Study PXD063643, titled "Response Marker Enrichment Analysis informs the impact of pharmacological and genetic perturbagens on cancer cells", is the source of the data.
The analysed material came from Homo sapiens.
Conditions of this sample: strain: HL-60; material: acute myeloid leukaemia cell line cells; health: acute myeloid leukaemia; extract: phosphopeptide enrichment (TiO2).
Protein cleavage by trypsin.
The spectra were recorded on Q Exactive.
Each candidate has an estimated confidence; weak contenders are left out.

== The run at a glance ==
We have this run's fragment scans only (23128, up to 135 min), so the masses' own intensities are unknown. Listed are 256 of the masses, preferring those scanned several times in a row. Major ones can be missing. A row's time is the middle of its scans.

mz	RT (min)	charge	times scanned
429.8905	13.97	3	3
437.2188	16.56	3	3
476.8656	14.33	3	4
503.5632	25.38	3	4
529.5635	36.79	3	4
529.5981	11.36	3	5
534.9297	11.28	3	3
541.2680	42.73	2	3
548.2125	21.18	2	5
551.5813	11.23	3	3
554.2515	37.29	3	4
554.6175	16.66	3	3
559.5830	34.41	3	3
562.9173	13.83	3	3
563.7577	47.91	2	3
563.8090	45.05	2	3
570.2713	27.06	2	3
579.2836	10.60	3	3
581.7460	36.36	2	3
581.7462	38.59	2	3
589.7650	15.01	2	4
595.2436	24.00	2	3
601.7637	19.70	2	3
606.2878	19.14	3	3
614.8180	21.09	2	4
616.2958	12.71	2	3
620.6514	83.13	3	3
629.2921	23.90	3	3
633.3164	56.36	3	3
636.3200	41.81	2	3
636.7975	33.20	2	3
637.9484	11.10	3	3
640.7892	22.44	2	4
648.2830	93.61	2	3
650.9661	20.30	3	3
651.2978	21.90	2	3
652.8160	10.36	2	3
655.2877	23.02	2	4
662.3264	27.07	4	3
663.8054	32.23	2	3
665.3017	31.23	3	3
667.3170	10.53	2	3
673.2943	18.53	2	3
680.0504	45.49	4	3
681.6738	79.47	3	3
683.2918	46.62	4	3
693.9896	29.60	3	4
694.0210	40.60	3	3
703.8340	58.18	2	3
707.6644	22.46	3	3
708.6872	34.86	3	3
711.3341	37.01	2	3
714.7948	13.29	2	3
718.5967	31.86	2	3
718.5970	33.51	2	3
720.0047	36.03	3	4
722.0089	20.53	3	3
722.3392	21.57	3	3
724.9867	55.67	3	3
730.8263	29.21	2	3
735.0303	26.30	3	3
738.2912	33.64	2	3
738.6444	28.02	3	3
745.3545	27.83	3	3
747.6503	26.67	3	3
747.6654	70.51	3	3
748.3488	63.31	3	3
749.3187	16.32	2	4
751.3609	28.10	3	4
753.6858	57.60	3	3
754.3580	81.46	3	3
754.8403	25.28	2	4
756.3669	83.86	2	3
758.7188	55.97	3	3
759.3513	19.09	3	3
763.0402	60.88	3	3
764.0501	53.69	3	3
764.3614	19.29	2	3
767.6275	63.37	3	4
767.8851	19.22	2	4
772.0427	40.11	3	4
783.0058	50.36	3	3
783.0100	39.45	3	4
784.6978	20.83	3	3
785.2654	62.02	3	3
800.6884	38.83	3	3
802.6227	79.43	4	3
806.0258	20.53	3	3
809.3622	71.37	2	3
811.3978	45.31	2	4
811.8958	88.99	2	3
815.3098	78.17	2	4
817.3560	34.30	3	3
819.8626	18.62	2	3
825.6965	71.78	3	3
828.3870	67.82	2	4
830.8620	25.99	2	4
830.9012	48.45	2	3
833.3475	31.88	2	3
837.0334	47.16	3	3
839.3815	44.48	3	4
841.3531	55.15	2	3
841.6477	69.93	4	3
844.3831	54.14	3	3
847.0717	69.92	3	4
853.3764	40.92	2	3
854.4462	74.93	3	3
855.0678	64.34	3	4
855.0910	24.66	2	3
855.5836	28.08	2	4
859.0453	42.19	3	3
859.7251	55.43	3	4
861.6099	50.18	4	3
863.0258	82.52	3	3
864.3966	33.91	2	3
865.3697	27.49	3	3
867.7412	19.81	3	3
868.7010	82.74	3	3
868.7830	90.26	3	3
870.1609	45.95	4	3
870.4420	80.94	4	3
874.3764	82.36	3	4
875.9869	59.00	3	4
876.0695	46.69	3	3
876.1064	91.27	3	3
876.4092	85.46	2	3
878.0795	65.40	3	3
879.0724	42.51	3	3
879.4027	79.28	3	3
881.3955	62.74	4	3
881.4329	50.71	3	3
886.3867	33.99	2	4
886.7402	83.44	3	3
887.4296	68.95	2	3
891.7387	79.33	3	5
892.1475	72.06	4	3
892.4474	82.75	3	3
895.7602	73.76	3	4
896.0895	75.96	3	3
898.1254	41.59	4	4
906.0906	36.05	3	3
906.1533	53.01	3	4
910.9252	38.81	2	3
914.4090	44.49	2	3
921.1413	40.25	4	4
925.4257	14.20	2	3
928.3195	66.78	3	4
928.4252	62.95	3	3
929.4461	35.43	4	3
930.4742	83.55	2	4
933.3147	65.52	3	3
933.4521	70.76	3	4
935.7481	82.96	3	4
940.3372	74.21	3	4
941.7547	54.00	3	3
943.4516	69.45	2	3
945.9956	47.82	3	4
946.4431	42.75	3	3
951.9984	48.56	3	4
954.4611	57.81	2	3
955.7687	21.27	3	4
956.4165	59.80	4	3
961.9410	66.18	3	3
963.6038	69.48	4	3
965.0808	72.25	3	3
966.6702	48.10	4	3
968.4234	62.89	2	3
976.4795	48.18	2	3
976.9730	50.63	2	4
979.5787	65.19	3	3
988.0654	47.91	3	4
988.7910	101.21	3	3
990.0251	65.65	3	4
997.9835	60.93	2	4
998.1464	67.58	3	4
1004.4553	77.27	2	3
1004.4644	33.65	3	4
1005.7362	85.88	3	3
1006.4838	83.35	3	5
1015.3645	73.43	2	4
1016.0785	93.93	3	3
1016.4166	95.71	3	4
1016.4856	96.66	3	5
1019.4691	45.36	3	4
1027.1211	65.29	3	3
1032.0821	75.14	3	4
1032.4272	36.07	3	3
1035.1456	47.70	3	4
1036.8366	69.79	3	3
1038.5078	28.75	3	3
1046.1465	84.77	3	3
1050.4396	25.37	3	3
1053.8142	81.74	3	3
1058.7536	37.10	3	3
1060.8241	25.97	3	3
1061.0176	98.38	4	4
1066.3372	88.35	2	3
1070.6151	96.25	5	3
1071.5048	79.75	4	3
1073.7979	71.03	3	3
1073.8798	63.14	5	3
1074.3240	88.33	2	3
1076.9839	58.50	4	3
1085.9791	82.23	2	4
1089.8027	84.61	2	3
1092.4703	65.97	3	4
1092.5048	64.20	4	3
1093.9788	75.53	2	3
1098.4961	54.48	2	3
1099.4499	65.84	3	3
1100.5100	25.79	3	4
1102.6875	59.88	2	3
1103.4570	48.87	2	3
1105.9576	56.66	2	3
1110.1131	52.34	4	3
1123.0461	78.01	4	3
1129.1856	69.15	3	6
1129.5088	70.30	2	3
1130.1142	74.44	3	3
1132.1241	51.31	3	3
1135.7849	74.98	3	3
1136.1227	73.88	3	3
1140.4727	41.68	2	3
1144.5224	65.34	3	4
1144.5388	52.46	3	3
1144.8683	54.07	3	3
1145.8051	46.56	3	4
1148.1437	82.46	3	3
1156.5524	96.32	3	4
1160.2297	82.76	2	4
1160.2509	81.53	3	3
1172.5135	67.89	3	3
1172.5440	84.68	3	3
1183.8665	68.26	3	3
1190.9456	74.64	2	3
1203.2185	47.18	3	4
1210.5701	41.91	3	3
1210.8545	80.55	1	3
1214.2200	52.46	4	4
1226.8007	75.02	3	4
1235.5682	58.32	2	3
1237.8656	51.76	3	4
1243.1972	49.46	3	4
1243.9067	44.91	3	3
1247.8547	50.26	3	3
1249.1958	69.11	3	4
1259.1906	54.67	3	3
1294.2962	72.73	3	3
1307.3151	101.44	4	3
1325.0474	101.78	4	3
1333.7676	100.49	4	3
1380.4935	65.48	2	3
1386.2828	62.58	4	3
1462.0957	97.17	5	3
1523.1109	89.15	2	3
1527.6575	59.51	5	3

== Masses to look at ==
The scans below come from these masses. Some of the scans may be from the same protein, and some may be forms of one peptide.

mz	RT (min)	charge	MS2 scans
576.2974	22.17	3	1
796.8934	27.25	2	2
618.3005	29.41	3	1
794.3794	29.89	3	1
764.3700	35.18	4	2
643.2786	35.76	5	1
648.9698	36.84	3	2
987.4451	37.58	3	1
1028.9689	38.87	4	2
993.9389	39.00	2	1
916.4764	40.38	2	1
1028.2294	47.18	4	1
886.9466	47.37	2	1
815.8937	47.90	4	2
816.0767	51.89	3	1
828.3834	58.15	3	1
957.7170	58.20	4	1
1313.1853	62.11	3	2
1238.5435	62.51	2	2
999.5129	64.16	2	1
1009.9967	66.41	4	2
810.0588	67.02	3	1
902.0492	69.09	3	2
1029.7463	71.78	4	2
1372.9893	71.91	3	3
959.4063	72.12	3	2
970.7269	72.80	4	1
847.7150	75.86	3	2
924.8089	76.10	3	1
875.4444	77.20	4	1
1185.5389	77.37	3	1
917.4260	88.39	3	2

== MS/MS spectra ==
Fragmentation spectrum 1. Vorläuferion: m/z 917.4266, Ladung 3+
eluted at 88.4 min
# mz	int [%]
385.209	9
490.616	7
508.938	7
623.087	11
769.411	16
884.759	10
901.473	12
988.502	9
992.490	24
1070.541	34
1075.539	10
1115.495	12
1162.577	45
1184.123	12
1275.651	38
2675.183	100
Fragment annotation: 901.47 -> y8, 988.50 -> y9 +S, 1075.54 -> y10 +S, 1162.58 -> y11 +S, 1275.65 -> y12 +L, 769.41 -> y14++ +YV, 992.49 -> y18++, 1070.54 -> y20++ +GV, 1115.50 -> b12-H3PO4, 884.76 -> precursor-H3PO4+++
Hits:
#1 SES[Phospho]GGLGVSMVEYVLSSSPADKLDSR: toss-up, 50%
#2 S[Phospho]ESGGLGVSMVEYVLSSSPADKLDSR: toss-up, 40%
Source protein: Pumilio homolog 2 (PUM2, Q8TB72)

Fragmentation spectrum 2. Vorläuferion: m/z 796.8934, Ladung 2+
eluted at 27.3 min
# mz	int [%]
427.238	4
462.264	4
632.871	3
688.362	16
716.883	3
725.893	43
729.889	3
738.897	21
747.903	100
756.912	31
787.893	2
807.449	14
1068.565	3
Fragment annotation: 462.26 -> y4, 688.36 -> y6 +PE, 427.24 -> b5, 1068.57 -> y10-H3PO4, 807.45 -> b9-H3PO4, 747.90 -> precursor-H3PO4++, 787.89 -> precursor-H2O++
Hits:
#1 AAGARPLTS[Phospho]PESLSR: toss-up, 55%
Source protein: Large proline-rich protein BAG6 (BAG6, P46379), if the peptide is right

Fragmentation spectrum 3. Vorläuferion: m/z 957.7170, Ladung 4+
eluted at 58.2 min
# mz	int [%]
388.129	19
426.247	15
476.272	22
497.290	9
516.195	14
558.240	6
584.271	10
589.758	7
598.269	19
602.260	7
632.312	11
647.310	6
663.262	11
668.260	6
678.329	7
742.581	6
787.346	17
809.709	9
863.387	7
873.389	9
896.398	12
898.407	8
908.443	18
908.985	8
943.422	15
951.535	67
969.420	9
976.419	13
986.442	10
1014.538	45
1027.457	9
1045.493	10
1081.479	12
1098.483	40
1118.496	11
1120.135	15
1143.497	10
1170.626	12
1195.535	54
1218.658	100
Fragment annotation: 426.25 -> y4, 497.29 -> y5 +A, 951.54 -> y9, 476.27 -> y9++, 1014.54 -> y20++, 1218.66 -> y24++, 1027.46 -> b20++, 863.39 -> b25+++, 1098.48 -> b11-H3PO4, 1195.54 -> b12-H3PO4, 598.27 -> b12-H3PO4++
Hits:
#1 SDNSDIRPSGS[Phospho]PPPPTLPASPSNHVSSLPPFIAPPGR at M+2: long shot, 35%
#2 S[Phospho]DNSDIRPSGSPPPPTLPASPSNHVSSLPPFIAPPGR at M+2: long shot, 30%
#3 SDNS[Phospho]DIRPSGSPPPPTLPASPSNHVSSLPPFIAPPGR at M+2: long shot, 15%
#4 SDNSDIRPS[Phospho]GSPPPPTLPASPSNHVSSLPPFIAPPGR at M+2: long shot, 10%
Source protein: Histone-lysine N-methyltransferase 2C (KMT2C, Q8NEZ4)

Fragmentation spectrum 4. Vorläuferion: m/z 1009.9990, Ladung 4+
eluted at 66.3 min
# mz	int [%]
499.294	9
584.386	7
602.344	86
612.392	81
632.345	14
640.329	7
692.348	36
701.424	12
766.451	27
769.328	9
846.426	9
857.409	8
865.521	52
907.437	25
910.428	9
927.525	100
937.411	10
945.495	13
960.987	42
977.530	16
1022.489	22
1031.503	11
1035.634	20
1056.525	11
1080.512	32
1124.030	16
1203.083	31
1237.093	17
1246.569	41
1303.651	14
Fragment annotation: 602.34 -> y6, 701.42 -> y7 +V, 927.53 -> y9 +PE, 499.29 -> b5, 612.39 -> b6 +L, 766.45 -> b8 +PG, 865.52 -> b9 +V, 1035.63 -> b11 +LG, 1022.49 -> y18-H3PO4++, 1237.09 -> y22-H3PO4++, 584.39 -> a6
Hits:
#1 RASAILPGVLGSETLSNEVFQES[Phospho]EEEKQPEVPSSLAK at M+1: long shot, 35%
#2 RASAILPGVLGSETLS[Phospho]NEVFQESEEEKQPEVPSSLAK at M+1: long shot, 30%
#3 RASAILPGVLGS[Phospho]ETLSNEVFQESEEEKQPEVPSSLAK at M+1: long shot, 10%
#4 RASAILPGVLGSET[Phospho]LSNEVFQESEEEKQPEVPSSLAK at M+1: long shot, 5%
Source protein: Protein Niban 1 (NIBAN1, Q9BZQ8)

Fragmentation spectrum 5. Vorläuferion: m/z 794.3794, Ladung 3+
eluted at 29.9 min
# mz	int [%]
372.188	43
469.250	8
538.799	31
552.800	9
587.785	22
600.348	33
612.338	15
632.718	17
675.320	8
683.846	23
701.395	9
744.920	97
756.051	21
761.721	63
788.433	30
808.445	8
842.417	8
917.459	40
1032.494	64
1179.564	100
Fragment annotation: 600.35 -> y5, 701.40 -> y6 +T, 788.43 -> y7 +S, 917.46 -> y8 +E, 1032.49 -> y9 +D, 1179.56 -> y10 +F, 469.25 -> b4, 808.45 -> b8, 675.32 -> b13++, 552.80 -> b12-H3PO4++, 683.85 -> b14-H3PO4++, 842.42 -> b17-H3PO4++, 761.72 -> precursor-H3PO4+++
Hits:
#1 RTNPPGGKGS[Phospho]GIFDESTPVQTR: very likely, 85%
Source protein: Jupiter microtubule associated homolog 2 (JPT2, Q9H910)

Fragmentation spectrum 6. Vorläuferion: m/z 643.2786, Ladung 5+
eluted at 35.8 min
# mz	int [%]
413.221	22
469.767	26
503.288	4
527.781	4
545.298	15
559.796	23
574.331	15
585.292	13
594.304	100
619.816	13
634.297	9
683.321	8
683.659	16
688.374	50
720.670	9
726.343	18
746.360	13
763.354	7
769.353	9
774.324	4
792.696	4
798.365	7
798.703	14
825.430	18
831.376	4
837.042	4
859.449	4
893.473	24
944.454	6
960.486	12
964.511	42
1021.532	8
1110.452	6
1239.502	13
Fragment annotation: 503.29 -> y4, 574.33 -> y5 +A, 688.37 -> y6 +N, 825.43 -> y7 +H, 413.22 -> y7++, 469.77 -> y8++ +L, 619.82 -> y12++, 634.30 -> y17+++, 683.32 -> y18+++ +F, 726.34 -> y19+++ +E, 769.35 -> y20+++ +E, 798.37 -> y21+++ +S, 683.66 -> y18+++ isotope, 798.70 -> y21+++ isotope
Hits:
#1 KS[Phospho]HSANDSEEFFREDDGGADLHNATNLR: long shot, 35%
#2 KSHS[Phospho]ANDSEEFFREDDGGADLHNATNLR: long shot, 35%
#3 KSHSANDS[Phospho]EEFFREDDGGADLHNATNLR: long shot, 20%
Source protein: Uncharacterized protein KIAA0930 (KIAA0930, Q6ICG6)

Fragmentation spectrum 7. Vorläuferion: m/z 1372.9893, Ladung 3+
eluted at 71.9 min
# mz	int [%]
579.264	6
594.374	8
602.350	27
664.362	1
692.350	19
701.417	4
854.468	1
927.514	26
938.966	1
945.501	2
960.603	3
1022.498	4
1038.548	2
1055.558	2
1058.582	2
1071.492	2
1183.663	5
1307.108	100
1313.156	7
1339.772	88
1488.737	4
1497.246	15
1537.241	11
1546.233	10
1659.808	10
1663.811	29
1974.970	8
Fragment annotation: 602.35 -> y6, 701.42 -> y7 +V, 927.51 -> y9 +PE, 1055.56 -> y10 +Q, 1183.66 -> y11 +K, 1071.49 -> y18++, 579.26 -> b5, 692.35 -> b6 +L, 945.50 -> b9 +PGV, 1058.58 -> b10 +L, 1974.97 -> b19, 1038.55 -> y10-NH3, 1022.50 -> y18-H3PO4++, 1537.24 -> y28-H3PO4++, 1663.81 -> y31-H3PO4++, 594.37 -> b6-H3PO4, 960.60 -> b10-H3PO4, 1546.23 -> b28-H3PO4++
Hits:
#1 RAS[Phospho]AILPGVLGSETLSNEVFQES[Phospho]EEEKQPEVPSSLAK at M+1: likely, 70%
#2 RAS[Phospho]AILPGVLGS[Phospho]ETLSNEVFQESEEEKQPEVPSSLAK at M+1: long shot, 10%
#3 RAS[Phospho]AILPGVLGSETLS[Phospho]NEVFQESEEEKQPEVPSSLAK at M+1: long shot, 5%
Source protein: Protein Niban 1 (NIBAN1, Q9BZQ8)

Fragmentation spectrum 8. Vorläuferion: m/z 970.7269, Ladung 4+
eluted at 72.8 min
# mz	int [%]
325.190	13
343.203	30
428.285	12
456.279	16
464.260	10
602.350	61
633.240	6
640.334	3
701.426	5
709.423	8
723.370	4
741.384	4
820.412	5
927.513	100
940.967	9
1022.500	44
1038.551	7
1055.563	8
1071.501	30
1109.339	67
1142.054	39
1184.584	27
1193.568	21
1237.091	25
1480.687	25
Fragment annotation: 602.35 -> y6, 701.43 -> y7 +V, 927.51 -> y9 +PE, 464.26 -> y9++, 1055.56 -> y10 +Q, 1071.50 -> y18++, 343.20 -> b4, 456.28 -> b5 +L, 709.42 -> b8 +PGV, 1038.55 -> y10-NH3, 820.41 -> y15-H3PO4++, 1022.50 -> y18-H3PO4++, 1193.57 -> y21-H3PO4++, 1237.09 -> y22-H3PO4++, 1480.69 -> y27-H3PO4++, 325.19 -> b4-H2O, 428.29 -> a5
Hits:
#1 ASAILPGVLGSETLSNEVFQES[Phospho]EEEKQPEVPSSLAK: very likely, 90%
Source protein: Protein Niban 1 (NIBAN1, Q9BZQ8)

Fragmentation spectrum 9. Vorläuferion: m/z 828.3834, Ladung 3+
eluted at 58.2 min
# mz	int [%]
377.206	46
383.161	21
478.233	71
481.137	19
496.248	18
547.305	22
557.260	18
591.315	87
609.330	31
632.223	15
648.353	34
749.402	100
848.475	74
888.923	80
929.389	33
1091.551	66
Fragment annotation: 377.21 -> y3 +TEK, 547.31 -> y5 +AV, 648.35 -> y6 +T, 749.40 -> y7 +T, 848.48 -> y8 +V, 1091.55 -> y10 +NE, 888.92 -> y17++, 481.14 -> b4, 383.16 -> b4-H3PO4, 609.33 -> b6-H3PO4
Hits:
#1 SS[Phospho]PELLPSGVTDENEVTTAVTEK: likely, 80%
#2 S[Phospho]SPELLPSGVTDENEVTTAVTEK: long shot, 10%
Source protein: Epidermal growth factor receptor substrate 15 (EPS15, P42566)

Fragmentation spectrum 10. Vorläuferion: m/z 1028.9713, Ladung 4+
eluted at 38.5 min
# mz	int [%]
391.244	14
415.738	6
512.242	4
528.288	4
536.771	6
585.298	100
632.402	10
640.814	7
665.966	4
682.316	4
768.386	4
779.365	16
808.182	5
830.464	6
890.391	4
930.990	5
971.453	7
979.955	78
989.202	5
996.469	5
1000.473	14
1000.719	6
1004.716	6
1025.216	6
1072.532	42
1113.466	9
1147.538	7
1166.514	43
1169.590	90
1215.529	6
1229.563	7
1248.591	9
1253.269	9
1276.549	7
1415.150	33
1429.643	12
Fragment annotation: 1072.53 -> y8, 536.77 -> y8++, 1169.59 -> y9 +P, 585.30 -> y9++, 1229.56 -> b11, 640.81 -> y10-H2O++, 1166.51 -> y19-H3PO4++, 768.39 -> b7-NH3, 1113.47 -> b10-NH3, 779.37 -> internal PPFYHH
Hits:
#1 QIAQSKEDDDVIVNKPHVS[Phospho]DEEEEEPPFYHHPFK: toss-up, 60%
Source protein: Protein SON (SON, P18583), if the peptide is right

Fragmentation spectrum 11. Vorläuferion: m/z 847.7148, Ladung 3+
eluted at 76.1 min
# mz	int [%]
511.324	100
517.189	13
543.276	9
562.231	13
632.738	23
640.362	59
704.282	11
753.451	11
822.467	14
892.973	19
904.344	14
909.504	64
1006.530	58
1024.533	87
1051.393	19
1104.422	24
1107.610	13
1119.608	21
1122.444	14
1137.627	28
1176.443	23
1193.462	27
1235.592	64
Fragment annotation: 511.32 -> y5, 640.36 -> y6 +E, 753.45 -> y7 +L, 1235.59 -> y11, 1051.39 -> b10, 1193.46 -> b12 +AA, 822.47 -> y8-H3PO4, 909.50 -> y9-H3PO4, 1024.53 -> y10-H3PO4, 904.34 -> b9-H2O, 1104.42 -> b11-H2O
Hits:
#1 SMDDDSGLTEAALLDSS[Phospho]LEGPLPK: likely, 65%
#2 SMDDDSGLTEAALLDS[Phospho]SLEGPLPK: long shot, 25%
Source protein: Symplekin (SYMPK, Q92797)

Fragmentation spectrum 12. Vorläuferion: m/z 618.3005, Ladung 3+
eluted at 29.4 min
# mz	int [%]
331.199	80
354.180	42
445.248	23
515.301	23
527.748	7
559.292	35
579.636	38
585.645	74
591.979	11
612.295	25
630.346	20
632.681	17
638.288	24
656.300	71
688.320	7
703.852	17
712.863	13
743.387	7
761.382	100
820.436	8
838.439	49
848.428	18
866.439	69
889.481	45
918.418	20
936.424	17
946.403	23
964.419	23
Fragment annotation: 331.20 -> y3 +PSK, 630.35 -> y6 +DLA, 761.38 -> y7 +M, 889.48 -> y8 +K, 445.25 -> y8++, 964.42 -> b8, 743.39 -> y7-H2O, 656.30 -> b6-H3PO4, 866.44 -> b8-H3PO4, 946.40 -> b8-H2O, 712.86 -> b13-H3PO4++, 936.42 -> a8, 585.65 -> precursor-H3PO4+++, 612.30 -> precursor-H2O+++
Hits:
#1 ETERAS[Phospho]PIKMDLAPSK: very likely, 85%
#2 ET[Phospho]ERASPIKMDLAPSK: long shot, 5%
Source protein: Microtubule-associated protein 4 (MAP4, P27816)

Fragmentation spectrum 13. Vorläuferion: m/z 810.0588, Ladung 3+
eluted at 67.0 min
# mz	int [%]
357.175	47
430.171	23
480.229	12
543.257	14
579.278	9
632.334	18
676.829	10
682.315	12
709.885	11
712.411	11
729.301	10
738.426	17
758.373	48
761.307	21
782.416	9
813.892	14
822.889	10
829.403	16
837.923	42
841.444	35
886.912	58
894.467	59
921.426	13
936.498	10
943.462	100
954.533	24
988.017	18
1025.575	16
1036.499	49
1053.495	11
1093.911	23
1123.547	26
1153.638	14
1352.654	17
Fragment annotation: 1123.55 -> y10, 1352.65 -> y12 +TQ, 676.83 -> y12++, 758.37 -> y13++ +Y, 886.91 -> y15++ +EQ, 943.46 -> y16++ +L, 1036.50 -> y17++ +W, 357.18 -> b3 +IDQ, 543.26 -> b4 +W, 712.41 -> y7-H3PO4, 841.44 -> y8-H3PO4, 921.43 -> y8-H2O, 954.53 -> y9-H3PO4, 1025.58 -> y10-H3PO4, 1153.64 -> y11-H3PO4, 813.89 -> y14-NH3++, 837.92 -> y15-H3PO4++, 894.47 -> y16-H3PO4++, 430.17 -> internal DQW
Hits:
#1 IDQWLEQYTQAIETAGRT[Phospho]PK: very likely, 85%
#2 IDQWLEQYTQAIET[Phospho]AGRTPK: long shot, 15%
Source protein: Lymphocyte-specific protein 1 (LSP1, P33241)

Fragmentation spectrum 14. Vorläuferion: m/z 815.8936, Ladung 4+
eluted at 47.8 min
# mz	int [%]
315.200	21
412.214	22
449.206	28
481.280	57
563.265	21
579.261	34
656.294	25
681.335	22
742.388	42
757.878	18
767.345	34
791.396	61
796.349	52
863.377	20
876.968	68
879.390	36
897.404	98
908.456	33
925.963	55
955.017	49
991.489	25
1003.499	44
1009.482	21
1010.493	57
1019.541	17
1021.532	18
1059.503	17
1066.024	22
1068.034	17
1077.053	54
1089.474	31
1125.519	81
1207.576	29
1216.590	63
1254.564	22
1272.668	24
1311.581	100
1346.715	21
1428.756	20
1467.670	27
Fragment annotation: 315.20 -> y3 +PAK, 579.26 -> y5 +PS[Phospho], 1059.50 -> y9, 925.96 -> y17++, 681.34 -> b6, 796.35 -> b7 +D, 897.40 -> b8 +T, 449.21 -> b8++, 1010.49 -> b9 +L, 1125.52 -> b10 +D, 563.27 -> b10++, 1254.56 -> b11 +E, 1311.58 -> b12 +G, 656.29 -> b12++, 1467.67 -> b14 +VG, 1009.48 -> b19++, 1066.02 -> b20++ +I, 1216.59 -> b23++ +ATE, 481.28 -> y5-H3PO4, 1346.72 -> y13-H3PO4, 742.39 -> y14-H3PO4++, 876.97 -> y17-H3PO4++, 955.02 -> y19-H3PO4++, 1019.54 -> y20-H3PO4++, 1077.05 -> y21-H3PO4++, 879.39 -> b8-H2O, 1207.58 -> b23-H2O++, 791.40 -> precursor-H3PO4++++
Hits:
#1 RPTPNDDTLDEGVGLVHSNIATEHIPS[Phospho]PAK: near certain, 99%
Source protein: Hydroxymethylglutaryl-CoA synthase, cytoplasmic (HMGCS1, Q01581)

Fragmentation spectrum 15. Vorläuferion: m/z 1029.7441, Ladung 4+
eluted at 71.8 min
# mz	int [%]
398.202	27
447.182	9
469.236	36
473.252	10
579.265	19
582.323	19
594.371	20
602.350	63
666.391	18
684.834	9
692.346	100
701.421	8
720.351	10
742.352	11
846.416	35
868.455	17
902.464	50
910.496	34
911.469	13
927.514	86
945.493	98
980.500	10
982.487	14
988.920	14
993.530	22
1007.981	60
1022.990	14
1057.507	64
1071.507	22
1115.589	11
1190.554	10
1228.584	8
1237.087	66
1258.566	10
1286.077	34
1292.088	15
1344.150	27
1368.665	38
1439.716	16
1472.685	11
Relative to scan 8, the neutral mass is about 236.07 Da heavier. The peaks in common include scan 8's y6, y7 and y9. Shifted by that mass: scan 8's b4 to 579.27 (b5 here), b5 to 692.35 (b6 here), b8 to 945.49 (b9 here).
Fragment annotation: 602.35 -> y6, 701.42 -> y7 +V, 927.51 -> y9 +PE, 1286.08 -> y22++, 579.27 -> b5, 692.35 -> b6 +L, 846.42 -> b8 +PG, 945.49 -> b9 +V, 473.25 -> b9++, 1115.59 -> b11 +LG, 910.50 -> y9-NH3, 1237.09 -> y22-H3PO4++, 1344.15 -> y24-H3PO4++, 594.37 -> b6-H3PO4
Hits:
#1 RAS[Phospho]AILPGVLGSETLSNEVFQES[Phospho]EEEKQPEVPSSLAK: likely, 65%
#2 RAS[Phospho]AILPGVLGSETLS[Phospho]NEVFQESEEEKQPEVPSSLAK: long shot, 20%
Source protein: Protein Niban 1 (NIBAN1, Q9BZQ8)

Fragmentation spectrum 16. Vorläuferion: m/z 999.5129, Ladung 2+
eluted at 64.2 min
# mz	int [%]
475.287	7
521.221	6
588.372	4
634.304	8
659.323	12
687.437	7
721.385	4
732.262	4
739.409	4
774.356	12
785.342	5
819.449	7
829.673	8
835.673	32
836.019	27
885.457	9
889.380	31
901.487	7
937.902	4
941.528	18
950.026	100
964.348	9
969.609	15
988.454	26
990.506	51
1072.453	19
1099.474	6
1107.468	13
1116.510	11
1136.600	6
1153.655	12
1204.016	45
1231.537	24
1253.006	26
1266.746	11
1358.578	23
Fragment annotation: 475.29 -> y4, 588.37 -> y5 +L, 687.44 -> y6 +V, 969.61 -> y9 +PGK, 1136.60 -> y10 +S[Phospho], 739.41 -> y13++ +LLD, 885.46 -> y15++ +YE, 521.22 -> b4, 634.30 -> b5 +L, 1153.66 -> y11-H3PO4, 1266.75 -> y12-H3PO4, 990.51 -> precursor-H2O++
Hits:
#1 EVYELLDS[Phospho]PGKVLLQSK: near certain, 99%
Source protein: Bifunctional phosphoribosylaminoimidazole carboxylase/phosphoribosylaminoimidazole succinocarboxamide synthetase (PAICS, P22234)

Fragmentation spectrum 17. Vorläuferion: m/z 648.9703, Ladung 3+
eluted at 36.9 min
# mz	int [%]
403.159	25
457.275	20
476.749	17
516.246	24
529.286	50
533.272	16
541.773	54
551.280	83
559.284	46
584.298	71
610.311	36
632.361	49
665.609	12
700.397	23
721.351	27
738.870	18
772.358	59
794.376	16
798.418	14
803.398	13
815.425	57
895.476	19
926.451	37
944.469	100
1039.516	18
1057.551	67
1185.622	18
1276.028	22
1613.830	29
Fragment annotation: none
Hits: unknown

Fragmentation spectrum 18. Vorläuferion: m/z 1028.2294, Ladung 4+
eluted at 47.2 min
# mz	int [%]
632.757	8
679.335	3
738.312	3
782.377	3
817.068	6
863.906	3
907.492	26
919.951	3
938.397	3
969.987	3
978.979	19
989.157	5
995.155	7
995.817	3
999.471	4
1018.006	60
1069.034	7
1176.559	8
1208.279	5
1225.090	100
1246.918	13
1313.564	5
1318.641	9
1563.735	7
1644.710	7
Fragment annotation: 907.49 -> y9, 919.95 -> y17++, 1018.01 -> y19++ +PV, 1176.56 -> y22++ +SET, 1225.09 -> y23++ +P, 817.07 -> y23+++, 738.31 -> b13++, 1563.74 -> b14-H3PO4, 1644.71 -> b14-NH3, 782.38 -> b14-H3PO4++
Hits:
#1 EDKPEGQS[Phospho]PVKAEWPSETPVLC[Carbamidomethyl]QQC[Carbamidomethyl]GGKPGVTFTSAK: toss-up, 60%
Source protein: (E3-independent) E2 ubiquitin-conjugating enzyme (UBE2O, Q9C0C9), if the peptide is right

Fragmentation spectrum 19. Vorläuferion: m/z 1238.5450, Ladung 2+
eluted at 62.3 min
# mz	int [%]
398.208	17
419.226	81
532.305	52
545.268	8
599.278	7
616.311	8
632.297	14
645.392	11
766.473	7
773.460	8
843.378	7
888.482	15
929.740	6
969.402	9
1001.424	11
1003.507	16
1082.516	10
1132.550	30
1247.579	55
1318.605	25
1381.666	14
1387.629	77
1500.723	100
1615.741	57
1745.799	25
Fragment annotation: 419.23 -> y4, 532.31 -> y5 +L, 645.39 -> y6 +I, 773.46 -> y7 +Q, 888.48 -> y8 +D, 1003.51 -> y9 +D, 1132.55 -> y10 +E, 1247.58 -> y11 +D, 1318.61 -> y12 +A, 1387.63 -> y13-H3PO4, 1500.72 -> y14-H3PO4, 1615.74 -> y15-H3PO4, 398.21 -> b4-H2O, 545.27 -> b5-H2O, 616.31 -> b6-H2O
Hits:
#1 SQLSFAEDIS[Phospho]ADEDDQILSQGK: near certain, 98%
Source protein: Ribosomal RNA processing protein 1 homolog B (RRP1B, Q14684)

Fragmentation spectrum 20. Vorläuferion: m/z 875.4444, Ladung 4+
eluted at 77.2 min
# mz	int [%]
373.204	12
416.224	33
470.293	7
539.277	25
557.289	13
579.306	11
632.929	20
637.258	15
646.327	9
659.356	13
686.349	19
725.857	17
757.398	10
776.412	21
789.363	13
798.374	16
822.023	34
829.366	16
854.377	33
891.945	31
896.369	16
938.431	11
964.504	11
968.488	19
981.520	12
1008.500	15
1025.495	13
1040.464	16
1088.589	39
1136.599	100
Fragment annotation: 373.20 -> y3 +PEK, 637.26 -> y5 +PS[Phospho], 470.29 -> b4, 968.49 -> b9, 1136.60 -> b11 +PA, 539.28 -> y5-H3PO4, 686.35 -> y6-H3PO4, 757.40 -> y7-H3PO4
Hits:
#1 KILDPNTGEPAPVLSSPPPADVSTFLAFPS[Phospho]PEK: toss-up, 60%
Source protein: Ran GTPase-activating protein 1 (RANGAP1, P46060), if the peptide is right

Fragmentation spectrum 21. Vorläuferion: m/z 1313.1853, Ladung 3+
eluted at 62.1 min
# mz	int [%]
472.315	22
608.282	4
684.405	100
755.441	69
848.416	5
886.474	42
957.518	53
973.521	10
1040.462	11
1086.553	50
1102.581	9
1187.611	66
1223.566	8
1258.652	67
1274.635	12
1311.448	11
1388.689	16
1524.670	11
Fragment annotation: 472.32 -> y4, 684.41 -> y6 +PD, 755.44 -> y7 +A, 886.47 -> y8 +M, 957.52 -> y9 +A, 1086.55 -> y10 +E, 1187.61 -> y11 +T, 1258.65 -> y12 +A
Hits:
#1 IDEPST[Phospho]PYHSM[Oxidation]MGDDEDAC[Carbamidomethyl]SDTEATEAMAPDILAR: long shot, 15%
#2 IDEPSTPYHSM[Oxidation]MGDDEDAC[Carbamidomethyl]S[Phospho]DTEATEAMAPDILAR: long shot, 15%
#3 IDEPSTPYHS[Phospho]MM[Oxidation]GDDEDAC[Carbamidomethyl]SDTEATEAMAPDILAR: long shot, 10%
#4 IDEPS[Phospho]TPYHSM[Oxidation]MGDDEDAC[Carbamidomethyl]SDTEATEAMAPDILAR: long shot, 10%
Source protein: Protein phosphatase inhibitor 2 (PPP1R2, P41236), if the peptide is right

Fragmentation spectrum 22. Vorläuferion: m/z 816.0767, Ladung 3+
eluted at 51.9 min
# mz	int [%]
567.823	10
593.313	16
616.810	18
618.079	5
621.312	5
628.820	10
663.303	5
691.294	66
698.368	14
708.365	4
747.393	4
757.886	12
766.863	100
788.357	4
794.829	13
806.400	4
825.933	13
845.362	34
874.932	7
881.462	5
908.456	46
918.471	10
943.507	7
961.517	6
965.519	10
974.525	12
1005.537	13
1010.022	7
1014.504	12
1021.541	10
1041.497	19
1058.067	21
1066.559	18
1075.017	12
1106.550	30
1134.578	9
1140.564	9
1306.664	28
Fragment annotation: 698.37 -> y7, 1005.54 -> y10 +GLH, 1134.58 -> y11 +E, 1306.66 -> y13 +TA, 691.29 -> b7, 788.36 -> b8 +P, 845.36 -> b9 +G, 1041.50 -> b11 +PV, 1140.56 -> b12 +V, 621.31 -> b13++ +T, 806.40 -> b17++, 874.93 -> b18++ +H, 593.31 -> b7-H3PO4, 747.39 -> b9-H3PO4, 943.51 -> b11-H3PO4, 825.93 -> b18-H3PO4++, 974.53 -> b21-H3PO4++, 1014.50 -> b21-H2O++, 1066.56 -> b23-H3PO4++, 1106.55 -> b23-H2O++, 663.30 -> a7
Hits:
#1 RAS[Phospho]AGPAPGPVVTAEGLHPSLPSPT: near certain, 99%
Source protein: TBC1 domain family member 10B (TBC1D10B, Q4KMP7)

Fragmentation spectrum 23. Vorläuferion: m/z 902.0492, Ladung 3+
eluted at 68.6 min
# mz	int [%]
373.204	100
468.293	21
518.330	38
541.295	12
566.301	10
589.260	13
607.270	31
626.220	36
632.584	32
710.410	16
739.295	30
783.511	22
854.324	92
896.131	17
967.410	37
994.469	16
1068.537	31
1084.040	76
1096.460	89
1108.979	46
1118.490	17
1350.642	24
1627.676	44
Fragment annotation: 373.20 -> y4, 626.22 -> b6, 739.30 -> b7 +I, 854.32 -> b8 +D, 967.41 -> b9 +L, 1096.46 -> b10 +E, 1627.68 -> b15-H3PO4
Hits:
#1 SHDDGNIDLESDS[Phospho]FLKFDSEPSAV: toss-up, 45%
#2 SHDDGNIDLESDSFLKFDS[Phospho]EPSAV: long shot, 20%
#3 SHDDGNIDLES[Phospho]DSFLKFDSEPSAV: long shot, 20%
Source protein: Protein SON (SON, P18583)

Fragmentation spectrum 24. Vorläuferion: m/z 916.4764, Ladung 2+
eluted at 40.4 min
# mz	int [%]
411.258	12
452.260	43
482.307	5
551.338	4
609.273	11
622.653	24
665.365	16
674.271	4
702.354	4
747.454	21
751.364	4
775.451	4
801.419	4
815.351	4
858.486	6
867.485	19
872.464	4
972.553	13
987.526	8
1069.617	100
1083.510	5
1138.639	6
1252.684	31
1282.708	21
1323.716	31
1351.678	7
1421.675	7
Fragment annotation: 452.26 -> y4, 551.34 -> y5 +V, 747.45 -> y7 +PV, 972.55 -> y9 +PQ, 1069.62 -> y10 +P, 1421.68 -> y14, 411.26 -> b4, 482.31 -> b5 +A, 858.49 -> y8-NH3, 1138.64 -> y11-H3PO4, 1252.68 -> y13-H3PO4, 1323.72 -> y14-H3PO4, 702.35 -> y14-H2O++, 775.45 -> y16-H3PO4++, 665.37 -> b8-H3PO4, 987.53 -> b11-H3PO4, 1282.71 -> b14-H3PO4, 867.49 -> precursor-H3PO4++
Hits:
#1 SPLLAGGS[Phospho]PPQPVVPAHK: near certain, 99%
Source protein: Nucleoporin NUP35 (NUP35, Q8NFH5)

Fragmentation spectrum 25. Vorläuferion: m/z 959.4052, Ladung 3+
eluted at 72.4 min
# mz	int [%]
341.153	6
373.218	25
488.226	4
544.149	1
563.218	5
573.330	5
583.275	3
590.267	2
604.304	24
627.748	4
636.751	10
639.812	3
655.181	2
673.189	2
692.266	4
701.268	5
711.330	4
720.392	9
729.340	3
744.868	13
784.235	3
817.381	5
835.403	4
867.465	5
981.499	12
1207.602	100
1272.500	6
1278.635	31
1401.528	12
Fragment annotation: 573.33 -> y5, 720.39 -> y6 +F, 867.47 -> y7 +F, 981.50 -> y8 +N, 1207.60 -> y10 +PE, 604.30 -> y10++, 1278.64 -> y11 +A, 639.81 -> y11++, 729.34 -> b6, 744.87 -> y13-H2O++, 583.28 -> b5-NH3, 711.33 -> b6-H2O, 1272.50 -> b11-H3PO4, 1401.53 -> b12-H3PO4
Hits:
#1 QITQEEDDS[Phospho]DEEVAPENFFSLPEK: very likely, 90%
Source protein: Proline-rich protein PRCC (PRCC, Q92733)

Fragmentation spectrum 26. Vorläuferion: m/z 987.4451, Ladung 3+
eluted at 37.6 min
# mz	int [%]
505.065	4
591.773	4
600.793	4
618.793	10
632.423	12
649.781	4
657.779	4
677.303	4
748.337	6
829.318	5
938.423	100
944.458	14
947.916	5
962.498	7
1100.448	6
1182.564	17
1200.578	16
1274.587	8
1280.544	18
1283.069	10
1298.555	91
Fragment annotation: 1100.45 -> y9, 1298.56 -> y11 +PT, 649.78 -> y11++, 677.30 -> b6, 748.34 -> b7 +A, 1200.58 -> y11-H3PO4, 1280.54 -> y11-H2O, 600.79 -> y11-H3PO4++
Hits:
#1 TLS[Phospho]PTPASATAPTSQGIPTSDEEST[Phospho]PKK at M+1: long shot, 15%
#2 TLSPT[Phospho]PASATAPTSQGIPTSDEEST[Phospho]PKK at M+1: long shot, 10%
#3 TLS[Phospho]PTPASATAPTSQGIPTSDEES[Phospho]TPKK at M+1: long shot, 5%
Source protein: Inner centromere protein (INCENP, Q9NQS7), if the peptide is right

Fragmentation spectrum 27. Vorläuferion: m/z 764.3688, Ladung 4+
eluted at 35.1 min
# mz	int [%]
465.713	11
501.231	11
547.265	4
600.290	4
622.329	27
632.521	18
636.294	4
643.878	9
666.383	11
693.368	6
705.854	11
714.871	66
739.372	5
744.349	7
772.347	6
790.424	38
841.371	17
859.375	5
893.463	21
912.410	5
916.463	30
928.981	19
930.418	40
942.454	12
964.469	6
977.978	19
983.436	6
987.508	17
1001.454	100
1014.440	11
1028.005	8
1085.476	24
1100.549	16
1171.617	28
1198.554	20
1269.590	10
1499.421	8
Fragment annotation: 622.33 -> y6, 693.37 -> y7 +A, 790.42 -> y8 +P, 1014.44 -> y10 +GS[Phospho], 1085.48 -> y11 +A, 1198.55 -> y12 +L, 1269.59 -> y13 +A, 942.45 -> y20++, 977.98 -> y21++ +A, 600.29 -> b6, 772.35 -> b8 +GD, 859.38 -> b9 +S, 930.42 -> b10 +A, 465.71 -> b10++, 1001.45 -> b11 +A, 501.23 -> b11++, 916.46 -> y10-H3PO4, 987.51 -> y11-H3PO4, 1171.62 -> y13-H3PO4, 893.46 -> y20-H3PO4++, 928.98 -> y21-H3PO4++, 841.37 -> b9-H2O, 912.41 -> b10-H2O, 983.44 -> b11-H2O, 744.35 -> a8, 547.27 -> internal PAPSGH
Hits:
#1 KVDEGAGDSAAVASGGAQTLALAGS[Phospho]PAPSGHPK: very likely, 90%
Source protein: Opioid growth factor receptor (OGFR, Q9NZT2)

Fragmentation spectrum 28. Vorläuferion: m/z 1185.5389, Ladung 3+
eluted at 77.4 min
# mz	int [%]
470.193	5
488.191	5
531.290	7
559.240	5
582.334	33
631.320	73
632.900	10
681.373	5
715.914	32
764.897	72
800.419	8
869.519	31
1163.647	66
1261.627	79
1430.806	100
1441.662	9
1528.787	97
Fragment annotation: 531.29 -> y4, 869.52 -> y7 +PLK, 1261.63 -> y10 +PQS[Phospho], 631.32 -> y10++, 1528.79 -> y13 +PAV, 764.90 -> y13++, 800.42 -> y14++ +A, 488.19 -> b5, 559.24 -> b6 +A, 1163.65 -> y10-H3PO4, 582.33 -> y10-H3PO4++, 1430.81 -> y13-H3PO4, 715.91 -> y13-H3PO4++, 470.19 -> b5-H2O
Hits:
#1 SGEVDATSDQEES[Phospho]VAWALAPAVPQS[Phospho]PLKNELR: long shot, 25%
#2 SGEVDATS[Phospho]DQEESVAWALAPAVPQS[Phospho]PLKNELR: long shot, 20%
#3 SGEVDAT[Phospho]SDQEESVAWALAPAVPQS[Phospho]PLKNELR: long shot, 10%
#4 S[Phospho]GEVDATSDQEESVAWALAPAVPQS[Phospho]PLKNELR: long shot, 5%
Source protein: Holliday junction recognition protein (HJURP, Q8NCD3), if the peptide is right

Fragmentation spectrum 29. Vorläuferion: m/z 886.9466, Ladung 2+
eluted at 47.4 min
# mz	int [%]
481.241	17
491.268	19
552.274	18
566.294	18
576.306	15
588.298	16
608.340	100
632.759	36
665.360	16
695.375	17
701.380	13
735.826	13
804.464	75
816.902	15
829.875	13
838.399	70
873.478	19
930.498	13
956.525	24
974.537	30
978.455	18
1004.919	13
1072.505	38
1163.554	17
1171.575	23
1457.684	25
Fragment annotation: 608.34 -> y6, 804.46 -> y8 +PV, 1072.51 -> y10 +TS[Phospho], 1171.58 -> y11 +V, 701.38 -> b7, 873.48 -> y9-H3PO4, 974.54 -> y10-H3PO4
Hits:
#1 LTTTGQVTS[Phospho]PVKGASFV: very likely, 90%
Source protein: DNA ligase 3 (LIG3, P49916)

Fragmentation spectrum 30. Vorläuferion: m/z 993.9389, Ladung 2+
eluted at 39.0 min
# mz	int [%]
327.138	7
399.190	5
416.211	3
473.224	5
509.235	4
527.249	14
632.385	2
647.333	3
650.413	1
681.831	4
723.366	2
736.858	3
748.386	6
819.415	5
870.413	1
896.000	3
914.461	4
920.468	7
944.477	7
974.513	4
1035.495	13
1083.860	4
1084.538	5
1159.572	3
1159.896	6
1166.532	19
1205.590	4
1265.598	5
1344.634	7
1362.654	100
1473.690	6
Fragment annotation: 647.33 -> y6, 748.39 -> y7 +T, 819.42 -> y8 +A, 920.47 -> y9 +T, 1035.50 -> y10 +D, 1166.53 -> y11 +M, 1265.60 -> y12 +V, 1362.65 -> y13 +P, 681.83 -> y13++, 1344.63 -> y13-H2O, 1473.69 -> y14-NH3, 736.86 -> y14-H2O++, 399.19 -> b4-H3PO4, 527.25 -> b5-H3PO4, 723.37 -> b7-H3PO4
Hits:
#1 S[Phospho]LSEQPVMDTATATEQAK: toss-up, 55%
#2 SLS[Phospho]EQPVMDTATATEQAK: toss-up, 45%
Source protein: Negative elongation factor E (NELFE, P18615)

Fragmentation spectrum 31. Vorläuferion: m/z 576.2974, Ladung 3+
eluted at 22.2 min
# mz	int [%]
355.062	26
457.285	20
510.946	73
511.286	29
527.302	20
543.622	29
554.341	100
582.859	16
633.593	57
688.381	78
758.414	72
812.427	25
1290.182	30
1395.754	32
Fragment annotation: 457.29 -> y4, 554.34 -> y5 +P, 511.29 -> y9++, 688.38 -> y12++ +PTR, 758.41 -> y14-H3PO4++
Hits:
#1 IGT[Phospho]PTRPC[Carbamidomethyl]PLPPGKR: very likely, 90%
Source protein: Epidermal growth factor receptor substrate 15 (EPS15, P42566)

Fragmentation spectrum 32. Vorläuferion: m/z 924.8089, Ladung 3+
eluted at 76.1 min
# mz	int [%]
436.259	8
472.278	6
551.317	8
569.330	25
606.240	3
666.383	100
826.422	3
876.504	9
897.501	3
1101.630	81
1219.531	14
Fragment annotation: 472.28 -> y4, 569.33 -> y5 +P, 666.38 -> y6 +P, 876.50 -> y8 +PL, 1101.63 -> y11 +PGA, 551.32 -> y11++, 826.42 -> b9, 1219.53 -> b12 +S[Phospho]PE
Hits:
#1 GIPLATGDTS[Phospho]PEPELLPGAPLPPPKEV: likely, 75%
#2 GIPLATGDT[Phospho]SPEPELLPGAPLPPPKEV: long shot, 5%
#3 GIPLAT[Phospho]GDTSPEPELLPGAPLPPPKEV: long shot, 5%
Source protein: Eukaryotic translation initiation factor 3 subunit G (EIF3G, O75821)

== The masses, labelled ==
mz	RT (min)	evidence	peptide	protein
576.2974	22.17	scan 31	IGT[Phospho]PTRPC[Carbamidomethyl]PLPPGKR	EPS15
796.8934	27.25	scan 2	AAGARPLTS[Phospho]PESLSR (uncertain)	BAG6, if the peptide is right
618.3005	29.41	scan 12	ETERAS[Phospho]PIKMDLAPSK (site uncertain)	MAP4
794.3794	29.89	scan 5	RTNPPGGKGS[Phospho]GIFDESTPVQTR	JPT2
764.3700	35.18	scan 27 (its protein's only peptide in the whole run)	KVDEGAGDSAAVASGGAQTLALAGS[Phospho]PAPSGHPK	OGFR (rests on one peptide)
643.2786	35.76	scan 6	KS[Phospho]HSANDSEEFFREDDGGADLHNATNLR (site uncertain)	KIAA0930
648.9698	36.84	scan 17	not assigned	-
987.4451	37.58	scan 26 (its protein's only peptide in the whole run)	TLS[Phospho]PTPASATAPTSQGIPTSDEEST[Phospho]PKK at M+1 (only a guess)	INCENP, if the peptide is right (rests on one peptide)
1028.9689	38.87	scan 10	QIAQSKEDDDVIVNKPHVS[Phospho]DEEEEEPPFYHHPFK (uncertain)	SON, if the peptide is right
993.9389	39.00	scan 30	S[Phospho]LSEQPVMDTATATEQAK (site uncertain)	NELFE
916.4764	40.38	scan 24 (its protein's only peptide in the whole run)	SPLLAGGS[Phospho]PPQPVVPAHK	NUP35 (rests on one peptide)
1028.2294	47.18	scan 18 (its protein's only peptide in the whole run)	EDKPEGQS[Phospho]PVKAEWPSETPVLC[Carbamidomethyl]QQC[Carbamidomethyl]GGKPGVTFTSAK (uncertain)	UBE2O, if the peptide is right (rests on one peptide)
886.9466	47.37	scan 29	LTTTGQVTS[Phospho]PVKGASFV	LIG3
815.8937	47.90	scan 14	RPTPNDDTLDEGVGLVHSNIATEHIPS[Phospho]PAK	HMGCS1
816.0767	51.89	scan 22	RAS[Phospho]AGPAPGPVVTAEGLHPSLPSPT	TBC1D10B
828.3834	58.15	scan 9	SS[Phospho]PELLPSGVTDENEVTTAVTEK (site uncertain)	EPS15
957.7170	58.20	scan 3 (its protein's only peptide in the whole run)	SDNSDIRPSGS[Phospho]PPPPTLPASPSNHVSSLPPFIAPPGR at M+2 (site uncertain)	KMT2C (rests on one peptide)
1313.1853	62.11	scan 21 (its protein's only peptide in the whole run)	IDEPST[Phospho]PYHSM[Oxidation]MGDDEDAC[Carbamidomethyl]SDTEATEAMAPDILAR (only a guess)	PPP1R2, if the peptide is right (rests on one peptide)
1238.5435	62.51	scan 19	SQLSFAEDIS[Phospho]ADEDDQILSQGK	RRP1B
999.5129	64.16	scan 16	EVYELLDS[Phospho]PGKVLLQSK	PAICS
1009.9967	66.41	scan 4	RASAILPGVLGSETLSNEVFQES[Phospho]EEEKQPEVPSSLAK at M+1 (site uncertain)	NIBAN1
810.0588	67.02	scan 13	IDQWLEQYTQAIETAGRT[Phospho]PK (site uncertain)	LSP1
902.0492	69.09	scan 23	SHDDGNIDLESDS[Phospho]FLKFDSEPSAV (site uncertain)	SON
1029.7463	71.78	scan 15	RAS[Phospho]AILPGVLGSETLSNEVFQES[Phospho]EEEKQPEVPSSLAK (site uncertain)	NIBAN1
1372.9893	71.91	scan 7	RAS[Phospho]AILPGVLGSETLSNEVFQES[Phospho]EEEKQPEVPSSLAK at M+1 (site uncertain)	NIBAN1
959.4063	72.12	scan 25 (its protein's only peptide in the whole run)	QITQEEDDS[Phospho]DEEVAPENFFSLPEK	PRCC (rests on one peptide)
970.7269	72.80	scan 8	ASAILPGVLGSETLSNEVFQES[Phospho]EEEKQPEVPSSLAK	NIBAN1
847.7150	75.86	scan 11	SMDDDSGLTEAALLDSS[Phospho]LEGPLPK (site uncertain)	SYMPK
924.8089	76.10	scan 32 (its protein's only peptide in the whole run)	GIPLATGDTS[Phospho]PEPELLPGAPLPPPKEV (site uncertain)	EIF3G (rests on one peptide)
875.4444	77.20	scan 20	KILDPNTGEPAPVLSSPPPADVSTFLAFPS[Phospho]PEK (uncertain)	RANGAP1, if the peptide is right
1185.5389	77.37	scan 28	SGEVDATSDQEES[Phospho]VAWALAPAVPQS[Phospho]PLKNELR (only a guess)	HJURP, if the peptide is right
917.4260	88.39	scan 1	SES[Phospho]GGLGVSMVEYVLSSSPADKLDSR (site uncertain)	PUM2

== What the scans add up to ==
- Scans 4, 7, 8 and 15: 2 peptides of Protein Niban 1 (NIBAN1, Q9BZQ8). These scans cover residues 600-636 of its 928 residues.
- Scans 9 and 31: 2 peptides of Epidermal growth factor receptor substrate 15 (EPS15, P42566). These scans cover residues 562-584 and 775-789 of its 896 residues.